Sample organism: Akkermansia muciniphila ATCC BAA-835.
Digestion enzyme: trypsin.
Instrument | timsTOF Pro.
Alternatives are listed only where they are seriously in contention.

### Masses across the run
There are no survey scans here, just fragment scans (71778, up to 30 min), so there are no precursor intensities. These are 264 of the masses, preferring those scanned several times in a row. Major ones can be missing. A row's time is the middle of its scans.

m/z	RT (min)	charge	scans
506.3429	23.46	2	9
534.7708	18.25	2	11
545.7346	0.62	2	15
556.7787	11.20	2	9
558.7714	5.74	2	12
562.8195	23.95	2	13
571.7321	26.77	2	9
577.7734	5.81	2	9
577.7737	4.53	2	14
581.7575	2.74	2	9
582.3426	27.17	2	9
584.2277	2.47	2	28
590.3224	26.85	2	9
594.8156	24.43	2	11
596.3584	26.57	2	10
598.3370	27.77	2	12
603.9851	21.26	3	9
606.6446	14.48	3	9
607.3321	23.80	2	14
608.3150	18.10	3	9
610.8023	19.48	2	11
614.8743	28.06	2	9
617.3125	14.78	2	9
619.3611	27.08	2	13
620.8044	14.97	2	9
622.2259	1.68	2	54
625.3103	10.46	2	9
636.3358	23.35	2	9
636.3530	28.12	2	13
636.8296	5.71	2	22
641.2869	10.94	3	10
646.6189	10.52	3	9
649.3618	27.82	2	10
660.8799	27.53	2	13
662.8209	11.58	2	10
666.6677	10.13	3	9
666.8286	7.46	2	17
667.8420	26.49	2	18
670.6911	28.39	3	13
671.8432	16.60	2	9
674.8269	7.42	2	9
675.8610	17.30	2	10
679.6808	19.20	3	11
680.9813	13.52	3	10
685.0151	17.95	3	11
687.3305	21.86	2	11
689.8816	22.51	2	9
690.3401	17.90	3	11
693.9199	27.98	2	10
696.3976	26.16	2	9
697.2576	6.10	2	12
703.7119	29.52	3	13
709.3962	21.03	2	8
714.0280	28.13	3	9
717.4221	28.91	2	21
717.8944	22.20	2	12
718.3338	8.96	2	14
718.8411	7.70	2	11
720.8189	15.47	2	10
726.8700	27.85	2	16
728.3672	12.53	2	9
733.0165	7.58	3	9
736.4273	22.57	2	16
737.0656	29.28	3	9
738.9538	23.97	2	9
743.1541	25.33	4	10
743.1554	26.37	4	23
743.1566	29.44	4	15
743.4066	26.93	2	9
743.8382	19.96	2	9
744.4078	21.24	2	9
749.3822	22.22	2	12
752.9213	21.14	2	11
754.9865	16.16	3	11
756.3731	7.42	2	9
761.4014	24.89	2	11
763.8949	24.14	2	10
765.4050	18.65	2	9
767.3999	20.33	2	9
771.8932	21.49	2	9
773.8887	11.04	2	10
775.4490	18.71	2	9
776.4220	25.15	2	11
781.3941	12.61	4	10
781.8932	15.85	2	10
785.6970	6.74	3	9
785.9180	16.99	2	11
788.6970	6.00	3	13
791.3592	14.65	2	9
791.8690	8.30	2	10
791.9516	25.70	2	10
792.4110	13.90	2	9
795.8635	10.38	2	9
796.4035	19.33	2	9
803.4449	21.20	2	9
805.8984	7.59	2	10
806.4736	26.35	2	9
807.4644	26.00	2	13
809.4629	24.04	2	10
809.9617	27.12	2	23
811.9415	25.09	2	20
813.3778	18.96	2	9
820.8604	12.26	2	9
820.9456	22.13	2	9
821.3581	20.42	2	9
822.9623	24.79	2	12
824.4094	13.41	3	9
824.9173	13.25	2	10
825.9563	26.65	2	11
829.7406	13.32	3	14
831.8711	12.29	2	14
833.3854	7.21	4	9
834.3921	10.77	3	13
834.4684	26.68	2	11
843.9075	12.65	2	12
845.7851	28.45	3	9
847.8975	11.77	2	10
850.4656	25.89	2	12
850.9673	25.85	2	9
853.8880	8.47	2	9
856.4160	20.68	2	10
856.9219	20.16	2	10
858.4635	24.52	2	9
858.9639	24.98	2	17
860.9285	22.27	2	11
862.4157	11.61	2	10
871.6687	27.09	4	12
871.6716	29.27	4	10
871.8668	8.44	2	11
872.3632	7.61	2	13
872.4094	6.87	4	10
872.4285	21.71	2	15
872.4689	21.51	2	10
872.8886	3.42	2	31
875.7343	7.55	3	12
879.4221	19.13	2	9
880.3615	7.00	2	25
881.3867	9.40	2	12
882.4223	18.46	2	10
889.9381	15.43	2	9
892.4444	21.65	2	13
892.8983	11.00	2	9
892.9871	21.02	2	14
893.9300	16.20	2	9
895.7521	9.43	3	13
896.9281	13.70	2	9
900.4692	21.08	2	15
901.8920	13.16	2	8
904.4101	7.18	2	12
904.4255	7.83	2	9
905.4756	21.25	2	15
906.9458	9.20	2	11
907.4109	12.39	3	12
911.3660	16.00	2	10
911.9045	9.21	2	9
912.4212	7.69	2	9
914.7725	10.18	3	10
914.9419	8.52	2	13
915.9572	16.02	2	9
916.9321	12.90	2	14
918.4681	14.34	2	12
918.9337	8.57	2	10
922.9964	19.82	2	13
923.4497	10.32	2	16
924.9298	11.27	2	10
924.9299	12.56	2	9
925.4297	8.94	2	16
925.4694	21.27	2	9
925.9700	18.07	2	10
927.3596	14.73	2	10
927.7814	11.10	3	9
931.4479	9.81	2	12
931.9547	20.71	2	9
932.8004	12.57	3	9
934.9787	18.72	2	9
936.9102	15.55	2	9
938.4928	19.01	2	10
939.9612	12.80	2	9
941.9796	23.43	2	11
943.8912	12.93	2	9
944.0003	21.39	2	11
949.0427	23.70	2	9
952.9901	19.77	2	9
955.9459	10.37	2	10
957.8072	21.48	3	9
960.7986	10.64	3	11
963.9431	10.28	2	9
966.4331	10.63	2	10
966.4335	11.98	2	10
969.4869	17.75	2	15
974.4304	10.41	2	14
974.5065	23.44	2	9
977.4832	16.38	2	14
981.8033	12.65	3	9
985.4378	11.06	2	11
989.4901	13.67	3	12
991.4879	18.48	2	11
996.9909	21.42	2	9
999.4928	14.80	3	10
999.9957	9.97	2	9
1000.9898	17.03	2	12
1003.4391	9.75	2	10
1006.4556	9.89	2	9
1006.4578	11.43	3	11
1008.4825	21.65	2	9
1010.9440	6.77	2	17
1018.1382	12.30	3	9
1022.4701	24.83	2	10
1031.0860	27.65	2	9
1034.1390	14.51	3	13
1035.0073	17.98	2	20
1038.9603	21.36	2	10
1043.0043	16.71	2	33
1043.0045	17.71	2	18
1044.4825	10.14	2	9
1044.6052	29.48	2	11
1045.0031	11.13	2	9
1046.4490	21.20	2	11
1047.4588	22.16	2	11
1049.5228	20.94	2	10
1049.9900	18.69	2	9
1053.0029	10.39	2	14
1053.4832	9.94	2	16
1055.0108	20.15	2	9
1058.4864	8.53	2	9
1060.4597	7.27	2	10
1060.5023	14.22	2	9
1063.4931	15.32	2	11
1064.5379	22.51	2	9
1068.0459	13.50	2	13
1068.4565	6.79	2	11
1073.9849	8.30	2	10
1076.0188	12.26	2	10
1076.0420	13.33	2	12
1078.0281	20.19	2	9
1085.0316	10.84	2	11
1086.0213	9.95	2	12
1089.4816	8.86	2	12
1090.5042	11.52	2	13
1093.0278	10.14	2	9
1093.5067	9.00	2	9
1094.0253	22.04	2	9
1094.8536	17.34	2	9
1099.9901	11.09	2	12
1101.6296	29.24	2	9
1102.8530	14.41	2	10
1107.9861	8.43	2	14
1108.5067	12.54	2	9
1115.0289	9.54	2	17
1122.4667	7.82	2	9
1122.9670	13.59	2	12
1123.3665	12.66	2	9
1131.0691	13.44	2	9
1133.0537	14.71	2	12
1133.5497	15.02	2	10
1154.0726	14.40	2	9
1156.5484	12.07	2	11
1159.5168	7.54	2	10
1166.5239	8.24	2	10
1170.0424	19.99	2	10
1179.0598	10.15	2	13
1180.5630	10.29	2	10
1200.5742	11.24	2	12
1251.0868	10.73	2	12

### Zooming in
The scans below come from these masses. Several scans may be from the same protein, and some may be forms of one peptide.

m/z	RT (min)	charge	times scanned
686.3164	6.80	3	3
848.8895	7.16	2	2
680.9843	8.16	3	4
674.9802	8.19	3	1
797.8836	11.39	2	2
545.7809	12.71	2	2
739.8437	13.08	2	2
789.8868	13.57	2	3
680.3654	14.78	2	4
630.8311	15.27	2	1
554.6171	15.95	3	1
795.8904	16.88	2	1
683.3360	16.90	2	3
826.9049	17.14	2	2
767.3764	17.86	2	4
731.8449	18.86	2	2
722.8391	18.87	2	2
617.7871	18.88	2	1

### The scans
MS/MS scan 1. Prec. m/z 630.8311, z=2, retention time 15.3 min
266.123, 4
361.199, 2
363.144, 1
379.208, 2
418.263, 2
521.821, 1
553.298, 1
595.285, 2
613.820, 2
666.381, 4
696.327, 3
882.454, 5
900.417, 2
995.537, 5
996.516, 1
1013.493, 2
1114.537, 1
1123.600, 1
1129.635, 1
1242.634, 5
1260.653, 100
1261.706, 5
Ranking:
1) HQLTDTFGLTK	near certain
Protein: Chaperone protein ClpB (clpB, B2UQD4)
Marked peaks: b2 266.123, b3-H2O 361.199, b3 379.208, y4 418.263, y10-H2O 2+ 553.298, b5 595.285, y6 666.381, b6 696.327, y8 882.454, b8 900.417, y9 995.537, b9 1013.493, b10 1114.537, y10 1123.600, p 1260.653

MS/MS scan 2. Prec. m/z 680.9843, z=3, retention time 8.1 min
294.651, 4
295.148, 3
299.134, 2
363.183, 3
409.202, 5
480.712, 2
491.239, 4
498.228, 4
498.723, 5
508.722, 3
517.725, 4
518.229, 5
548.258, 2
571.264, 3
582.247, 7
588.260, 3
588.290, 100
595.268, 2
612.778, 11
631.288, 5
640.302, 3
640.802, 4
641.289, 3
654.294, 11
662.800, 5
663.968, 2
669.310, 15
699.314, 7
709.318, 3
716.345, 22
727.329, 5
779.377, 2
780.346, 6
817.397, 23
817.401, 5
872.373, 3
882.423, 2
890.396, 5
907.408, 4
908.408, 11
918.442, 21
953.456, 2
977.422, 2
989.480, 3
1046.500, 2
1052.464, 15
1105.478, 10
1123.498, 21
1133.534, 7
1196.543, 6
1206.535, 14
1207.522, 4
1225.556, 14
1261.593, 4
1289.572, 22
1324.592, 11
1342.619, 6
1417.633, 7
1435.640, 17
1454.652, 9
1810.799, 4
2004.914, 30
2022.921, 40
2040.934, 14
Ranking:
1) EVSHEPTQSGATTQPQMGR	near certain
Protein: Chaperone protein ClpB (clpB, B2UQD4)
Marked peaks: y5 2+ 294.651, y3 363.183, y7 2+ 409.202, y4 491.239, b9 2+ 498.228, b10-H2O 2+ 517.725, b10-H2O 2+ isotope 518.229, y5-NH3 571.264, b5 582.247, y5 588.290, b12 2+ 612.778, b13-H2O 2+ 654.294, y6-NH3 699.314, y6 716.345, b14 2+ 727.329, b7 780.346, y7 817.397, b8-H2O 890.396, b8 908.408, y8 918.442, b9-H2O 977.422, y9 989.480, y10 1046.500, b10 1052.464, b11-H2O 1105.478, b11 1123.498, y11 1133.534, b12-H2O 1206.535, b12-NH3 1207.522, y12 1261.593, b14-H2O 1435.640, p 2040.934

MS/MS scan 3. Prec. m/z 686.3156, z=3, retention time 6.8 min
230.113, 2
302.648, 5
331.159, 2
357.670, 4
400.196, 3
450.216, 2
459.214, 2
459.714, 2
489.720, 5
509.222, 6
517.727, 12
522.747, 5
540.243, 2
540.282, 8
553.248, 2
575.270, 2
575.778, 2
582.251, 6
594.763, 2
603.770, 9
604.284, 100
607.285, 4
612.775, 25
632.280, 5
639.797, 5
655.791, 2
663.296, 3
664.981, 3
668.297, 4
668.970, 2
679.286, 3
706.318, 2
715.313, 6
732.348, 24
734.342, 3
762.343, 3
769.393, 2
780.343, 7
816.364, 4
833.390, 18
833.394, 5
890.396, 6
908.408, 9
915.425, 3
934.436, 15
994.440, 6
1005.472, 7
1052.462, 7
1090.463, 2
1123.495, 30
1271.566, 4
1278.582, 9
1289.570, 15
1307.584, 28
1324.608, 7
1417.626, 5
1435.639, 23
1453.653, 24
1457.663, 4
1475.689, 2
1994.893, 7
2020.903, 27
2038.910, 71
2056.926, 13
Relative to scan 2, this peptide measures about 15.99 Da heavier. Shared peaks include that scan's b5, b7, b8, b10, b11 and b12 2+. Shifted by that mass, divided by the ion's charge: that scan's y5 to 604.284, y5 2+ to 302.648, y6 to 732.348, y7 to 833.394, y8 to 934.436.
Ranking:
1) EVSHEPTQSGATTQPQM(+15.99)GR	very likely
Protein: Chaperone protein ClpB (clpB, B2UQD4)
Marked peaks: int TQ 230.113, y5 2+ 302.648, int TTQ 331.159, y8-NH3 2+ 459.214, y8-NH3 2+ isotope 459.714, b9-NH3 2+ 489.720, b10-H2O 2+ 517.727, y10-H2O 2+ 522.747, b11-H2O 2+ 553.248, y11 2+ 575.270, b5 582.251, b12-H2O 2+ 603.770, y5 604.284, b12 2+ 612.775, b13 2+ 663.296, p-CH4SO 3+ 664.981, y6-NH3 715.313, y6 732.348, b7-H2O 762.343, y7-CH4SO 769.393, b7 780.343, y7-NH3 816.364, y7 833.394, b8-H2O 890.396, b8 908.408, y8 934.436, y9 1005.472, b10 1052.462, b11 1123.495, b13-H2O 1307.584, b14-H2O 1435.639, b14 1453.653, y14-H2O 1457.663, y14 1475.689, p 2056.926

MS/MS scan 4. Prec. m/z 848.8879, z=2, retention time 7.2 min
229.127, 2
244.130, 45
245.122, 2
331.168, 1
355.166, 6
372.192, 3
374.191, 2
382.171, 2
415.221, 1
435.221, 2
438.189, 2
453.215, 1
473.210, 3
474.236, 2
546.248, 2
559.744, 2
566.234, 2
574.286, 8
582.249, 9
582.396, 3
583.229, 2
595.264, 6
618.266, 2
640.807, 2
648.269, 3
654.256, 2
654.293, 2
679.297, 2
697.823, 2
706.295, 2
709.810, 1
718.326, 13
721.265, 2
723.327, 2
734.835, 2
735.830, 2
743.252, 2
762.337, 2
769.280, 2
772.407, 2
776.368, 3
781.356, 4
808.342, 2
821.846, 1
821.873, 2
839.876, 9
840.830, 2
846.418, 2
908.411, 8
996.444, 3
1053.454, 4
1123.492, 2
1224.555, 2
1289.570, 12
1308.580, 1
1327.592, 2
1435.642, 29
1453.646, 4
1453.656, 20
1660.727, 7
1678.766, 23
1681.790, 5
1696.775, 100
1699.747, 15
Against scan 2, this peptide measures about 344.17 Da lighter. Recurring here: that scan's b5, b8 and b11. Moved by the same mass: that scan's y8 to 574.286 (y5 here).
Ranking:
1) EVSHEPTQSGATTQPQ	near certain
Protein: Chaperone protein ClpB (clpB, B2UQD4)
Marked peaks: y2 244.130, y3-NH3 355.166, y3 372.192, b4 453.215, y5 574.286, b5 582.249, b13-H2O 2+ 654.293, b6 679.297, b14-H2O 2+ 718.326, y14 2+ 734.835, b7-H2O 762.337, p-H2O 2+ 839.876, b8 908.411, b11 1123.492, b12 1224.555, b13-NH3 1308.580, b14-H2O 1435.642, b14 1453.656, p 1696.775

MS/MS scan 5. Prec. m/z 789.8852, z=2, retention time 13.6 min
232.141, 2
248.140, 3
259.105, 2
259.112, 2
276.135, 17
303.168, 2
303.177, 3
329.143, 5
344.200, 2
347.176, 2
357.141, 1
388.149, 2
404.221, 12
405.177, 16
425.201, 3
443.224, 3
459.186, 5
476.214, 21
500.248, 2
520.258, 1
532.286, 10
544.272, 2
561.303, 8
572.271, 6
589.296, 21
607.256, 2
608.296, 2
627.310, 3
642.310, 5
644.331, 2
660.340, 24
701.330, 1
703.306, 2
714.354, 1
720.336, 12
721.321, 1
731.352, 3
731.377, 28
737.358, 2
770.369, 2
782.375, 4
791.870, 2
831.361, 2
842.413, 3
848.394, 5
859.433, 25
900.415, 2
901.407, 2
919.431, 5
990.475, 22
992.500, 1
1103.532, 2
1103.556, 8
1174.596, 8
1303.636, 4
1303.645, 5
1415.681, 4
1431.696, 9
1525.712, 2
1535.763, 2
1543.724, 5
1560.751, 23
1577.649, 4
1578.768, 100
Ranking:
1) FQEALMQAQQTAGR	near certain
Protein: Chaperone protein ClpB (clpB, B2UQD4)
Marked peaks: y2 232.141, a2 248.140, b2-NH3 259.105, b2 276.135, y3 303.177, int QEA 329.143, b3-NH3 388.149, y4 404.221, b3 405.177, b4-NH3 459.186, b4 476.214, y5 532.286, a5 561.303, b5-NH3 572.271, b5 589.296, y6 660.340, b6-NH3 703.306, y7-NH3 714.354, b6 720.336, y7 731.377, b7-NH3 831.361, y8-NH3 842.413, b7 848.394, y8 859.433, b8 919.431, y9 990.475, y10 1103.556, y11 1174.596, y12 1303.645, y13 1431.696, p 1578.768

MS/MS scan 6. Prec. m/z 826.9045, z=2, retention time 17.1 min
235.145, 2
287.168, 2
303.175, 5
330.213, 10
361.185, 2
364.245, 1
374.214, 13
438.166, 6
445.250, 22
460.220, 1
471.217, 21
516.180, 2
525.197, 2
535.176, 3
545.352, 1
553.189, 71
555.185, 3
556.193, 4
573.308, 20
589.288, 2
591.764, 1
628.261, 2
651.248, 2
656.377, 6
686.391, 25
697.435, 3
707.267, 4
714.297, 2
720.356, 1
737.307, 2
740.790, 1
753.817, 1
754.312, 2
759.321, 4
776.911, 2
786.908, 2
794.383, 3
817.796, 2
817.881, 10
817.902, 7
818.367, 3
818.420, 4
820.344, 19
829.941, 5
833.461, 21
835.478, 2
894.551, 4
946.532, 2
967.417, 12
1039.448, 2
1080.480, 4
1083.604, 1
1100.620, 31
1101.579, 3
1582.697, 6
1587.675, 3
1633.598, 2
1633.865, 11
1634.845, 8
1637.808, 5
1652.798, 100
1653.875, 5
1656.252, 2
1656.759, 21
Ranking:
1) KASC(+47.98)DPGLFLQAAQR	very likely
Protein: Chaperone protein ClpB (clpB, B2UQD4)
Marked peaks: b3 287.168, y2 303.175, y3 374.214, b4 438.166, y4 445.250, a5 525.197, b5-H2O 535.176, b5 553.189, y5 573.308, int PGLFLQ 656.377, y6 686.391, b7 707.267, p-H2O 2+ 817.902, b8 820.344, y7 833.461, y8 946.532, b9 967.417, y10-NH3 1083.604, y10 1100.620, p 1652.798

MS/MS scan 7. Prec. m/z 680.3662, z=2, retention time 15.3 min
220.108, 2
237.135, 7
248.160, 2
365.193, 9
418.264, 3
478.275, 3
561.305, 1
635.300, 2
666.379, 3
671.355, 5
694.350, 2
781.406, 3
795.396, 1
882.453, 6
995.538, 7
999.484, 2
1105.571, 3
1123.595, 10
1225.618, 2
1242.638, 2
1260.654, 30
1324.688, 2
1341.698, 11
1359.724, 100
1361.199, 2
Against scan 1, the neutral mass is about 99.07 Da heavier. Recurring here: that scan's y4, y6, y8, y9 and y10. Shifted by that mass: scan 1's b2 to 365.193 (b3 here), b3 to 478.275 (b4 here), b5 to 694.350 (b6 here), b6 to 795.396 (b7 here), b8 to 999.484 (b9 here).
Ranking:
1) VHQLTDTFGLTK	near certain
Protein: Chaperone protein ClpB (clpB, B2UQD4)
Marked peaks: b2 237.135, y2 248.160, b3 365.193, y4 418.264, b4 478.275, y6 666.379, p-H2O 2+ 671.355, b6 694.350, y7 781.406, b7 795.396, y8 882.453, y9 995.538, b9 999.484, y10 1123.595, y11-H2O 1242.638, y11 1260.654, p 1359.724

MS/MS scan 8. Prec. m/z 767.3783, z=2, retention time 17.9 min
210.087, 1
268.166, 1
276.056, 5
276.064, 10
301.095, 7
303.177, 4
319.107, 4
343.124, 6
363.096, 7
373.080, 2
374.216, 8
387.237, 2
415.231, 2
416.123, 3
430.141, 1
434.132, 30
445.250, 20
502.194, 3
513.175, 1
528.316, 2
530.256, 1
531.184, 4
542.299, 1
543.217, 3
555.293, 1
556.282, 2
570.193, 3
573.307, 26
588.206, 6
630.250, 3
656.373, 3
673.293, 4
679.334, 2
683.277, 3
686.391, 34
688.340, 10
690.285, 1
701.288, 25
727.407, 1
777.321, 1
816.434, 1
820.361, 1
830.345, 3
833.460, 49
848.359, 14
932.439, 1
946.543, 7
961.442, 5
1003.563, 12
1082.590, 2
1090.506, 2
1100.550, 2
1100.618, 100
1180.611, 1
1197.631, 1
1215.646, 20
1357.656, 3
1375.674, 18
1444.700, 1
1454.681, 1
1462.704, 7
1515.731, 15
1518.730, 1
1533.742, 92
Against scan 6, the neutral mass is about 119.05 Da lighter. The peaks in common include scan 6's y2, y3, y4, y5, y6, y7, y8 and y10. Shifted by that mass: scan 6's b4 to 319.107 (b3 here), b5 to 434.132 (b4 here), b7 to 588.206 (b6 here), b8 to 701.288 (b7 here), b9 to 848.359 (b8 here).
Ranking:
1) ASC(+57.02)DPGLFLQAAQR	near certain
Protein: Chaperone protein ClpB (clpB, B2UQD4)
Marked peaks: int PGL 268.166, int C(+57.02)D 276.064, b3-H2O 301.095, y2 303.177, b3 319.107, int SC(+57.02)D 363.096, y3 374.216, int PGLF 415.231, b4-H2O 416.123, int C(+57.02)DPG 430.141, b4 434.132, y4 445.250, b5-H2O 513.175, int PGLFL 528.316, b5 531.184, y10-NH3 2+ 542.299, y5-NH3 556.282, b6-H2O 570.193, y5 573.307, b6 588.206, int PGLFLQ 656.373, a7 673.293, y12-H2O 2+ 679.334, b7-H2O 683.277, y6 686.391, y12 2+ 688.340, b7 701.288, y7-NH3 816.434, a8 820.361, b8-H2O 830.345, y7 833.460, b8 848.359, y8 946.543, b9 961.442, y9 1003.563, y10 1100.618, y11-H2O 1197.631, y11 1215.646, y12-H2O 1357.656, y12 1375.674, y13-H2O 1444.700, y13 1462.704, p 1533.742

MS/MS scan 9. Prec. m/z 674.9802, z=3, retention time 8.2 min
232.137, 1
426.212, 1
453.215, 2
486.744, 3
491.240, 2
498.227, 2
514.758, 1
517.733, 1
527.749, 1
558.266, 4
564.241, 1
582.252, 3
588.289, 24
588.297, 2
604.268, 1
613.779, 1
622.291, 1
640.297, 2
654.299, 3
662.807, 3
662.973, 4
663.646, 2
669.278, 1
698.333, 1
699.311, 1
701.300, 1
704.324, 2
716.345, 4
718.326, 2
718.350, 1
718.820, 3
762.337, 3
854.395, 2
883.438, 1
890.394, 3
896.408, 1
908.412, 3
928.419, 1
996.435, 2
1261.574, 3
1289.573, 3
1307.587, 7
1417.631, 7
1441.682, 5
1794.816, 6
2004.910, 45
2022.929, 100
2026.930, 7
Ranking:
1) EVSHEPTQSGAT(-18.01)TQPQMGR	long shot
2) EVSHEPTQSGATT(-18.01)QPQMGR	long shot
3) EVSHEPTQS(-18.01)GATTQPQMGR	long shot
These differ only in where the modification sits.
Protein: Chaperone protein ClpB (clpB, B2UQD4)
Marked peaks, assuming the first: y2 232.137, b4 453.215, y4 491.240, b9 2+ 498.227, y10 2+ 514.758, b10-H2O 2+ 517.733, y11 2+ 558.266, b5-H2O 564.241, b5 582.252, y5 588.289, y12-NH3 2+ 613.779, y12 2+ 622.291, b13 2+ 654.299, y6-NH3 699.311, y6 716.345, b14 2+ 718.326, b7-H2O 762.337, y16 2+ 854.395, b8-H2O 890.394, b17 2+ 896.408, b8 908.412, b13-H2O 1289.573, b13 1307.587, b14-H2O 1417.631, y14 1441.682, y17 1794.816, p 2022.929

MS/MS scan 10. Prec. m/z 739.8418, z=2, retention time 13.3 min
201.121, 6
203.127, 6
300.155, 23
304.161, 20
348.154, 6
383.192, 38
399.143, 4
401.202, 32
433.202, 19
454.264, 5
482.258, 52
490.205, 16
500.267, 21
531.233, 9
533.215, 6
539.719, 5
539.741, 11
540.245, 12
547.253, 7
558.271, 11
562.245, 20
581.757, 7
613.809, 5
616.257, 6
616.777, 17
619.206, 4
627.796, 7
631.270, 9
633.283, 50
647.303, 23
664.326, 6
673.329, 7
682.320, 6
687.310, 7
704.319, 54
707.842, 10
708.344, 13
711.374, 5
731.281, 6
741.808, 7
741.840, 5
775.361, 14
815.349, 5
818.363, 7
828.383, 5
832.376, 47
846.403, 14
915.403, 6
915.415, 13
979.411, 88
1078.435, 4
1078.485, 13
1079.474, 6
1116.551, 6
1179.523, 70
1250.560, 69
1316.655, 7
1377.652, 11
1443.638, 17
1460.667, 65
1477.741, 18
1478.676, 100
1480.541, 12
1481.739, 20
Ranking:
1) DLATVM(+15.99)QAAEEER	near certain
Protein: Chaperone protein ClpB (clpB, B2UQD4)
Marked peaks: a2 201.121, b3 300.155, y2 304.161, int TVM(+15.99) 348.154, b4-H2O 383.192, b4 401.202, y3 433.202, b5-H2O 482.258, y8 2+ 490.205, b5 500.267, y9-NH3 2+ 531.233, y9 2+ 539.741, y9 2+ isotope 540.245, y4 562.245, y10-NH3 2+ 581.757, y5-NH3 616.257, y11-H2O 2+ 616.777, y5 633.283, b6 647.303, y12-H2O 2+ 673.329, y12 2+ 682.320, y6 704.319, p-CH4SO 2+ 707.842, p-CH4SO 2+ isotope 708.344, b7 775.361, y7-NH3 815.349, b8-H2O 828.383, y7 832.376, b8 846.403, y8-CH4SO 915.415, y8 979.411, y9 1078.485, y10 1179.523, y11 1250.560, p 1478.676

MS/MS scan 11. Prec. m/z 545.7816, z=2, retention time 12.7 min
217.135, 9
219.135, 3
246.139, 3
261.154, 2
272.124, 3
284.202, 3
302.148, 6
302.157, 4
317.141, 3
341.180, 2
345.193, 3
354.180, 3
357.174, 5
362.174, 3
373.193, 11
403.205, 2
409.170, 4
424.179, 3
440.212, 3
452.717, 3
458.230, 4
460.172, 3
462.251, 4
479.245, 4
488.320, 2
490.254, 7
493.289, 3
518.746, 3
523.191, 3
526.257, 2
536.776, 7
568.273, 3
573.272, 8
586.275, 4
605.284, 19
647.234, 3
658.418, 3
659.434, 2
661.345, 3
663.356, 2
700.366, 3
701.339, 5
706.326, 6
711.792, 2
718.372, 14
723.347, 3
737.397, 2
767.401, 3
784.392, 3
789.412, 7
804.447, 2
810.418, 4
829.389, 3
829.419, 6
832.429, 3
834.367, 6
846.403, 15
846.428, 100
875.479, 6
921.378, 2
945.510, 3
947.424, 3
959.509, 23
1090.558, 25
Ranking:
1) MLGALDTQNK	near certain
Protein: Chaperone protein ClpB (clpB, B2UQD4)
Marked peaks: a2 217.135, y2 261.154, b3 302.157, a4 345.193, int GALD 357.174, b4 373.193, y4 490.254, p-H2O 2+ 536.776, y5 605.284, y6-H2O 700.366, y6-NH3 701.339, y6 718.372, y7 789.412, y8-NH3 829.419, y8 846.428, y9 959.509, p 1090.558

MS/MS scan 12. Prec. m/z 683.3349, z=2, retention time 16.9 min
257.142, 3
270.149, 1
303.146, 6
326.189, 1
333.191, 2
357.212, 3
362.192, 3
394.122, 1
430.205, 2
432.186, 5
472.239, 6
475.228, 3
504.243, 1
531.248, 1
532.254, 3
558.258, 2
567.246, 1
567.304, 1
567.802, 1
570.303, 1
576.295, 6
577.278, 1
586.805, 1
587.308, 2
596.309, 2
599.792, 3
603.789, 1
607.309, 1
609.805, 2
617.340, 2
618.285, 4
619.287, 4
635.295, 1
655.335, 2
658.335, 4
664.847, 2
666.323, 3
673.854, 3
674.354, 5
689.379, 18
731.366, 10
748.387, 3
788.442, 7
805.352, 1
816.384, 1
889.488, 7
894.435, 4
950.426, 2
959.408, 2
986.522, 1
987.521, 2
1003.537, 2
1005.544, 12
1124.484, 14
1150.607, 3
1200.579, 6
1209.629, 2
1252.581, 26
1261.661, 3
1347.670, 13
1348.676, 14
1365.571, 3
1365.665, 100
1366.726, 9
Ranking:
1) LKDDYLSVEHF	near certain
Protein: Chaperone protein ClpB (clpB, B2UQD4)
Marked peaks: y2 303.146, b3 357.212, int DDY 394.122, y3 432.186, b4 472.239, y4 531.248, a5 607.309, y5 618.285, b5 635.295, y6 731.366, b6 748.387, y7 894.435, y9 1124.484, b10 1200.579, y10 1252.581, p 1365.665

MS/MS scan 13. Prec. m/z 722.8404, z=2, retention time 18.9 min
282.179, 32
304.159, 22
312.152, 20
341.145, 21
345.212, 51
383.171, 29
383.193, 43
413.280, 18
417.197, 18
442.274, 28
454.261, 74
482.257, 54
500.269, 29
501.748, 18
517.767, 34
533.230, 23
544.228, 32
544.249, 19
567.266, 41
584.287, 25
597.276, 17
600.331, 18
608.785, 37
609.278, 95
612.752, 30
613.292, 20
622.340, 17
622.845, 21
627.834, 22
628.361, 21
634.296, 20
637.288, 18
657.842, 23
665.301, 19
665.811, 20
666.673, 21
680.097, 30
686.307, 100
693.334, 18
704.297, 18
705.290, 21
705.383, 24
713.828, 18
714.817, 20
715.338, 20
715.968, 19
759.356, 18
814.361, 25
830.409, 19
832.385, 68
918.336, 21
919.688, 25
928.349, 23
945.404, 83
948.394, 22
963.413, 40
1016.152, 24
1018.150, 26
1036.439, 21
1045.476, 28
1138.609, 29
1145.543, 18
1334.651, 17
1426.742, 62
Ranking:
1) DLATVMQAAE(-18.01)EER	toss-up
2) DLATVMQAAEE(-18.01)ER	toss-up
3) DLATVMQAAEEE(-18.01)R	long shot
These differ only in where the modification sits.
Protein: Chaperone protein ClpB (clpB, B2UQD4)
Marked peaks, assuming the first: y2 304.159, b4-H2O 383.193, b5-H2O 482.257, b5 500.269, y4 544.228, y11 2+ 608.785, b6-H2O 613.292, y6 686.307, p-H2O 2+ 713.828, b7 759.356, y7 814.361, b8 830.409, y8 945.404, y10 1145.543

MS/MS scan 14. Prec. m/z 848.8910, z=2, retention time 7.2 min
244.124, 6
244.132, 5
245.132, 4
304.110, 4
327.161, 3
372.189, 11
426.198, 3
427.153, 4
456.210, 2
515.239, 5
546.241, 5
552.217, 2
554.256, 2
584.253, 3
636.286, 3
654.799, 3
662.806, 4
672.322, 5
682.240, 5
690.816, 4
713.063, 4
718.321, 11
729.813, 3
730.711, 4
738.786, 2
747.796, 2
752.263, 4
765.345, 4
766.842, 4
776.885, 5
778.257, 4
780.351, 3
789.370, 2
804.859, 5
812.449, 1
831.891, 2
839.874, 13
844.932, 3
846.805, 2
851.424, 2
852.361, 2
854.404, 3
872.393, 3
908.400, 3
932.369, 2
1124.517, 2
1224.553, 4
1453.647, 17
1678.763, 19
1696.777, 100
Same precursor as scan 4 and at about the same time. Shared peaks include that scan's b8, b12, b14, y2 and y3.
Ranking:
1) EVSHEPTQSGATTQPQ	likely
Protein: Chaperone protein ClpB (clpB, B2UQD4), if the peptide is right
Marked peaks: y2 244.132, y3 372.189, y4-NH3 456.210, b13-NH3 2+ 654.799, b14-H2O 2+ 718.321, b15-H2O 2+ 766.842, b7 780.351, y8 789.370, p-H2O 2+ 839.874, b8 908.400, b12 1224.553, b14 1453.647, p 1696.777

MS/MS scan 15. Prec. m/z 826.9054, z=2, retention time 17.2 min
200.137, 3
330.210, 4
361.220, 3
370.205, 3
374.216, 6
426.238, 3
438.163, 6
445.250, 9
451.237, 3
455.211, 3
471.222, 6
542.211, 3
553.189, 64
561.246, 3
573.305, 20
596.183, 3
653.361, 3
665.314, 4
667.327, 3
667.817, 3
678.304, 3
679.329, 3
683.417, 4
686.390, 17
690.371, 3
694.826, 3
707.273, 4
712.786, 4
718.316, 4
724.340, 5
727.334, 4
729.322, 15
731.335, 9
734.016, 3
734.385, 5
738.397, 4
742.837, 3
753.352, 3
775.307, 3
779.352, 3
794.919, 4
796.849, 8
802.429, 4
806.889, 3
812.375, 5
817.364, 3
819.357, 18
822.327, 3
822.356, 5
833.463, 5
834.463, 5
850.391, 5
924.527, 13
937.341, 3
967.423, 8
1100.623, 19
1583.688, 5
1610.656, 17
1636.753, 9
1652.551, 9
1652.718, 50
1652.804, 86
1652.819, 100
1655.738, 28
Same precursor as scan 6 and at about the same time. The peaks in common include that scan's b7, b9, y3, y4, y5, y6, y7 and y10.
Ranking:
1) KASC(+47.98)DPGLFLQAAQR	very likely
Protein: Chaperone protein ClpB (clpB, B2UQD4)
Marked peaks: b2 200.137, y3 374.216, b4 438.163, y4 445.250, b5 553.189, y5 573.305, y6 686.390, b7 707.273, y13 2+ 727.334, b14-NH3 2+ 731.335, y7 833.463, y7 isotope 834.463, b9 967.423, y10 1100.623, p 1652.804

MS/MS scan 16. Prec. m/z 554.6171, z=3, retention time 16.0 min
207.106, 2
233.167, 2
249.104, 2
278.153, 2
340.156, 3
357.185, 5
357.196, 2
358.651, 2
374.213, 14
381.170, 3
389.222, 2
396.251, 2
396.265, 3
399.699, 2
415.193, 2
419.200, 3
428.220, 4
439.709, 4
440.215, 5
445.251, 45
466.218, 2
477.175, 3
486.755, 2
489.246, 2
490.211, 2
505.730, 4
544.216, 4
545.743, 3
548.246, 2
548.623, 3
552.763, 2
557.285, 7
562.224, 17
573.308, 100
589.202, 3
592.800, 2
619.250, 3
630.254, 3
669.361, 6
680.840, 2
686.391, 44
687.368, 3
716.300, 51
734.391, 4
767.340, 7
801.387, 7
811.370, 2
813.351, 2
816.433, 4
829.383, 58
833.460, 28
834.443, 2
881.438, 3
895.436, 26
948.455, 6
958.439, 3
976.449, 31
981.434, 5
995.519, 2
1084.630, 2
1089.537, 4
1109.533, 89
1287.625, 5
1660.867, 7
Against scan 15, this peptide measures about 9.03 Da heavier. Shared peaks include scan 15's y3, y4, y5, y6 and y7. Moved by the same mass: that scan's b5 to 562.224, b7 to 716.300, b9 to 976.449.
Ranking:
1) KASC(+57.02)DPGLFLQAAQR	near certain
Protein: Chaperone protein ClpB (clpB, B2UQD4)
Marked peaks: y3-NH3 357.185, b7 2+ 358.651, y3 374.213, b8 2+ 415.193, y4-NH3 428.220, y4 445.251, b5-H2O 544.216, b5 562.224, y5 573.308, y6-NH3 669.361, y6 686.391, b7 716.300, a8 801.387, b8-H2O 811.370, y7-NH3 816.433, b8 829.383, y7 833.460, a9 948.455, b9-H2O 958.439, b9 976.449, b10 1089.537

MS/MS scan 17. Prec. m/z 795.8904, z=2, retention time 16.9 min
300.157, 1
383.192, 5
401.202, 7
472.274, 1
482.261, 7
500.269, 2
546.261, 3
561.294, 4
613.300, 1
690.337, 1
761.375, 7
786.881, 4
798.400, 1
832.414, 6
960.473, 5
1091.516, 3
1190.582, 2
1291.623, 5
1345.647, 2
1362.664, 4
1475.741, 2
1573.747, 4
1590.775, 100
Against scan 10, the neutral mass is about 112.10 Da heavier. The peaks in common include that scan's b3, b4 and b5. Shifted by that mass, divided by the ion's charge: scan 10's y8 to 1091.516 (y9 here), y8 2+ to 546.261 (y9 2+ here), y9 to 1190.582 (y10 here), y10 to 1291.623 (y11 here), y11 to 1362.664 (y12 here).
Ranking:
1) DLATVMQAAEEERK	near certain
Protein: Chaperone protein ClpB (clpB, B2UQD4)
Marked peaks: b3 300.157, b4-H2O 383.192, b4 401.202, a5 472.274, b5-H2O 482.261, b5 500.269, y9 2+ 546.261, y4 561.294, b6-H2O 613.300, y5 690.337, y6 761.375, p-H2O 2+ 786.881, y7 832.414, y8 960.473, y9 1091.516, y10 1190.582, y11 1291.623, y12-NH3 1345.647, y12 1362.664, y13 1475.741, p 1590.775

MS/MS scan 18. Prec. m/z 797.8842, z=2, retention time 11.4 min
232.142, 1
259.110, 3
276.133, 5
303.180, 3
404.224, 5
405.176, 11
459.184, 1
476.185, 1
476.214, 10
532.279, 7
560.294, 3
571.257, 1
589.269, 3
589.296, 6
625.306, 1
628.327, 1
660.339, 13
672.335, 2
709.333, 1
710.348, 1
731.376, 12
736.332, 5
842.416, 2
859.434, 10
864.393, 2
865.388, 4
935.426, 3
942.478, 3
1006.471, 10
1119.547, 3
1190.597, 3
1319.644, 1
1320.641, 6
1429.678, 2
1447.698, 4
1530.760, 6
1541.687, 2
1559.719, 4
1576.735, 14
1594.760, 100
Relative to scan 5, this peptide measures about 16.00 Da heavier. Recurring here: scan 5's b5, y2, y3, y4, y5, y6, y7 and y8. Moved by the same mass: that scan's b6 to 736.332, b7 to 864.393, b8 to 935.426, y9 to 1006.471, y10 to 1119.547.
Ranking:
1) FQEALM(+15.99)QAQQTAGR	near certain
Protein: Chaperone protein ClpB (clpB, B2UQD4)
Marked peaks: y2 232.142, b2-NH3 259.110, b2 276.133, y3 303.180, y4 404.224, b3 405.176, b4-NH3 459.184, b4 476.214, y5 532.279, b5 589.296, y6 660.339, b6-CH4SO 672.335, y7 731.376, b6 736.332, y8-NH3 842.416, y8 859.434, b7 864.393, b8 935.426, y9-CH4SO 942.478, y9 1006.471, y10 1119.547, y11 1190.597, y12 1319.644, y13-H2O 1429.678, y13 1447.698, p 1594.760

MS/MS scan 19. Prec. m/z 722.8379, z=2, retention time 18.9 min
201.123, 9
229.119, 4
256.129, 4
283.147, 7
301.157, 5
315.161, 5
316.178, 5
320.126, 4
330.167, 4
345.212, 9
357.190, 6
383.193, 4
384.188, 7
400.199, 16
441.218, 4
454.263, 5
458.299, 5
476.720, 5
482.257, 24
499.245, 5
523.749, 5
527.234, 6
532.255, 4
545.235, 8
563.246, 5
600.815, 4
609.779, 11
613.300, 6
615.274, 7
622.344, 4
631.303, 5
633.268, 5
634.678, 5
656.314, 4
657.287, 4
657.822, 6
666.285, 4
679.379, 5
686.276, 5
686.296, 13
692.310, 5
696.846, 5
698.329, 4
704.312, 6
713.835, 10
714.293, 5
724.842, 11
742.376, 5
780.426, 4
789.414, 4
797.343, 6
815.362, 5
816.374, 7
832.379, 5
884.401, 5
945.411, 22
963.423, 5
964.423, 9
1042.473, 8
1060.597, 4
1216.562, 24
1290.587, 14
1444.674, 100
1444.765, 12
Ranking:
1) DLATVMQAAE(-18.01)EER	long shot
2) DLATVMQAAEE(-18.01)ER	long shot
3) DLATVMQAAEEE(-18.01)R	long shot
4) DLAT(-18.01)VMQAAEEER	long shot
These differ only in where the modification sits.
Protein: Chaperone protein ClpB (clpB, B2UQD4), if the peptide is right
Marked peaks, assuming the first: a2 201.123, b2 229.119, b4-H2O 383.193, b5-H2O 482.257, b6-H2O 613.300, y5 615.274, y12-H2O 2+ 656.314, p-H2O 2+ 713.835, y7-NH3 797.343, y8 945.411, y11 1216.562, p 1444.674

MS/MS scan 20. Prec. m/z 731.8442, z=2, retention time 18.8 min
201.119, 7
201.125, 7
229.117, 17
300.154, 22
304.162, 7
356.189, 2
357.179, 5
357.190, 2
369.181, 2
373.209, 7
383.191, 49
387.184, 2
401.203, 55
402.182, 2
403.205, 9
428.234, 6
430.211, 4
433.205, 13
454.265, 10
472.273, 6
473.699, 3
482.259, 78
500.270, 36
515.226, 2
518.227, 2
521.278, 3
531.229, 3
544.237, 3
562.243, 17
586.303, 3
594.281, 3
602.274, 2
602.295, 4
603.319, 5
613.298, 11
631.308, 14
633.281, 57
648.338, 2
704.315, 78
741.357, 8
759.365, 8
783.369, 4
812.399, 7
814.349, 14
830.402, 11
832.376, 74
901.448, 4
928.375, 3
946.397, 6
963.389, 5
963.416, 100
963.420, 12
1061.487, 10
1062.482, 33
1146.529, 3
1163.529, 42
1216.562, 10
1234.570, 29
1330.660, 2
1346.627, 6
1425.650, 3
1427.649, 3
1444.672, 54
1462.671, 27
Against scan 10, this peptide measures about 16.00 Da lighter. The peaks in common include scan 10's b4, b5, y2, y3, y4, y5, y6 and y7. Shifted by that mass: that scan's b6 to 631.308, b7 to 759.365, b8 to 830.402, y8 to 963.420, y9 to 1062.482.
Ranking:
1) DLATVMQAAEEER	near certain
Protein: Chaperone protein ClpB (clpB, B2UQD4)
Marked peaks: a2 201.125, b2 229.117, b3 300.154, y2 304.162, a4 373.209, b4-H2O 383.191, b4 401.203, int VMQA 430.211, y3 433.205, a5 472.273, y8-NH3 2+ 473.699, b5-H2O 482.259, b5 500.270, y4-H2O 544.237, y4 562.243, b6-H2O 613.298, b6 631.308, y5 633.281, y6 704.315, b7-H2O 741.357, b7 759.365, b8-H2O 812.399, b8 830.402, y7 832.376, b9 901.448, y8-NH3 946.397, y8 963.420, y9 1062.482, y10 1163.529, y11-H2O 1216.562, y11 1234.570, p 1462.671

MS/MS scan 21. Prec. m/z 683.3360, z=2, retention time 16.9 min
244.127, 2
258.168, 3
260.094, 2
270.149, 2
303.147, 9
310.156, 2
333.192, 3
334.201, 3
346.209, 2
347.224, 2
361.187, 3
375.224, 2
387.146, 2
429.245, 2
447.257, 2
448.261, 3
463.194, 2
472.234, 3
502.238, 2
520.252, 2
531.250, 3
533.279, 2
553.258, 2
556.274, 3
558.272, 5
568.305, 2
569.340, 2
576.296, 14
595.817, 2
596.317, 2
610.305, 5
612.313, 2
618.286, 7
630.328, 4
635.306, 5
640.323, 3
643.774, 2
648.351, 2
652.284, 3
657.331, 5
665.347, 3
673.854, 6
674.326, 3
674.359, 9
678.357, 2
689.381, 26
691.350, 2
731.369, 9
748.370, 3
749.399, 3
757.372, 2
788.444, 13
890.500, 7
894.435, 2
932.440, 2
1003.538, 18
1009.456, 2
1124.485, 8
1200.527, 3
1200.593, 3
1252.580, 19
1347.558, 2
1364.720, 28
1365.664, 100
The same precursor as scan 12 and at about the same time. Shared peaks include scan 12's b10, y2, y4, y5, y6, y7, y9 and y10.
Ranking:
1) LKDDYLSVEHF	near certain
Protein: Chaperone protein ClpB (clpB, B2UQD4)
Marked peaks: y2 303.147, b4 472.234, y4 531.250, y5 618.286, b5 635.306, p-H2O 2+ 674.326, y6 731.369, y7 894.435, y8 1009.456, y9 1124.485, b10 1200.593, y10 1252.580, p 1365.664

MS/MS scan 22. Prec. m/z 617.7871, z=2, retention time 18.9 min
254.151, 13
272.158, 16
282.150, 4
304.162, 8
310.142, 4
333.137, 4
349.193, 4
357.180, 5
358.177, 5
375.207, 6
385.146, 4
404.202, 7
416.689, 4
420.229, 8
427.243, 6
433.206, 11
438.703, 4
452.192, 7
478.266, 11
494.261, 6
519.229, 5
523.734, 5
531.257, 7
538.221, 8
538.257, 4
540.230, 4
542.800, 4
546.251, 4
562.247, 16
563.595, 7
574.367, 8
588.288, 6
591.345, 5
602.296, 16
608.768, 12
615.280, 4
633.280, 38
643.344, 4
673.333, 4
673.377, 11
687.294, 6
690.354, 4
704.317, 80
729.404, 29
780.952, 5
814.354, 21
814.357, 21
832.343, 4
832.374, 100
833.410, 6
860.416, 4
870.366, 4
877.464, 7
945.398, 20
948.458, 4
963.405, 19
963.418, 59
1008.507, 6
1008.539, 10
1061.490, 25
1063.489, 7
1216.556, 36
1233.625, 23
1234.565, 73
Compared with scan 20, the neutral mass is about 228.11 Da lighter. Recurring here: that scan's y2, y3, y4, y5, y6, y7 and y8. Moved by the same mass: scan 20's b5 to 272.158 (b3 here), b7 to 531.257 (b5 here), b8 to 602.296 (b6 here), b9 to 673.333 (b7 here).
Ranking:
1) ATVMQAAEEER	near certain
Protein: Chaperone protein ClpB (clpB, B2UQD4)
Marked peaks: b3-H2O 254.151, b3 272.158, y2 304.162, y7 2+ 416.689, y3 433.206, b5 531.257, y4 562.247, b6 602.296, y5-H2O 615.280, y5 633.280, b7 673.333, y6-NH3 687.294, y6 704.317, y7-H2O 814.357, y7 832.374, y8-H2O 945.398, y8 963.418, p 1234.565

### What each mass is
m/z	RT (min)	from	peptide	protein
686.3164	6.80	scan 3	EVSHEPTQSGATTQPQM(+15.99)GR	clpB
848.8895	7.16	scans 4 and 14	EVSHEPTQSGATTQPQ	clpB
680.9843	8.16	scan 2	EVSHEPTQSGATTQPQMGR	clpB
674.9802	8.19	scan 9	EVSHEPTQSGAT(-18.01)TQPQMGR (site uncertain)	clpB
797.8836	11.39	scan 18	FQEALM(+15.99)QAQQTAGR	clpB
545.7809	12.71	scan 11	MLGALDTQNK	clpB
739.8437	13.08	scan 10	DLATVM(+15.99)QAAEEER	clpB
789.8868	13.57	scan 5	FQEALMQAQQTAGR	clpB
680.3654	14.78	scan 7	VHQLTDTFGLTK	clpB
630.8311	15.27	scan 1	HQLTDTFGLTK	clpB
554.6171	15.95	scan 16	KASC(+57.02)DPGLFLQAAQR	clpB
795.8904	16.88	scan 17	DLATVMQAAEEERK	clpB
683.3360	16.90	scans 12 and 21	LKDDYLSVEHF	clpB
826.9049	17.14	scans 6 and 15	KASC(+47.98)DPGLFLQAAQR	clpB
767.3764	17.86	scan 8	ASC(+57.02)DPGLFLQAAQR	clpB
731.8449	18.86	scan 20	DLATVMQAAEEER	clpB
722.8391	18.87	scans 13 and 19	DLATVMQAAE(-18.01)EER (site uncertain)	clpB
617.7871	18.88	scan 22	ATVMQAAEEER	clpB

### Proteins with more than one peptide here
- Scans 1, 2, 3, 4, 5, 6, 7, 8, 9, 10, 11, 12, 13, 15, 16, 17, 18, 20, 21 and 22: 12 peptides of Chaperone protein ClpB (clpB, B2UQD4). These scans cover residues 9-22, 51-98 and 100-132 of its 860 residues. Scans 14 and 19 may belong here too.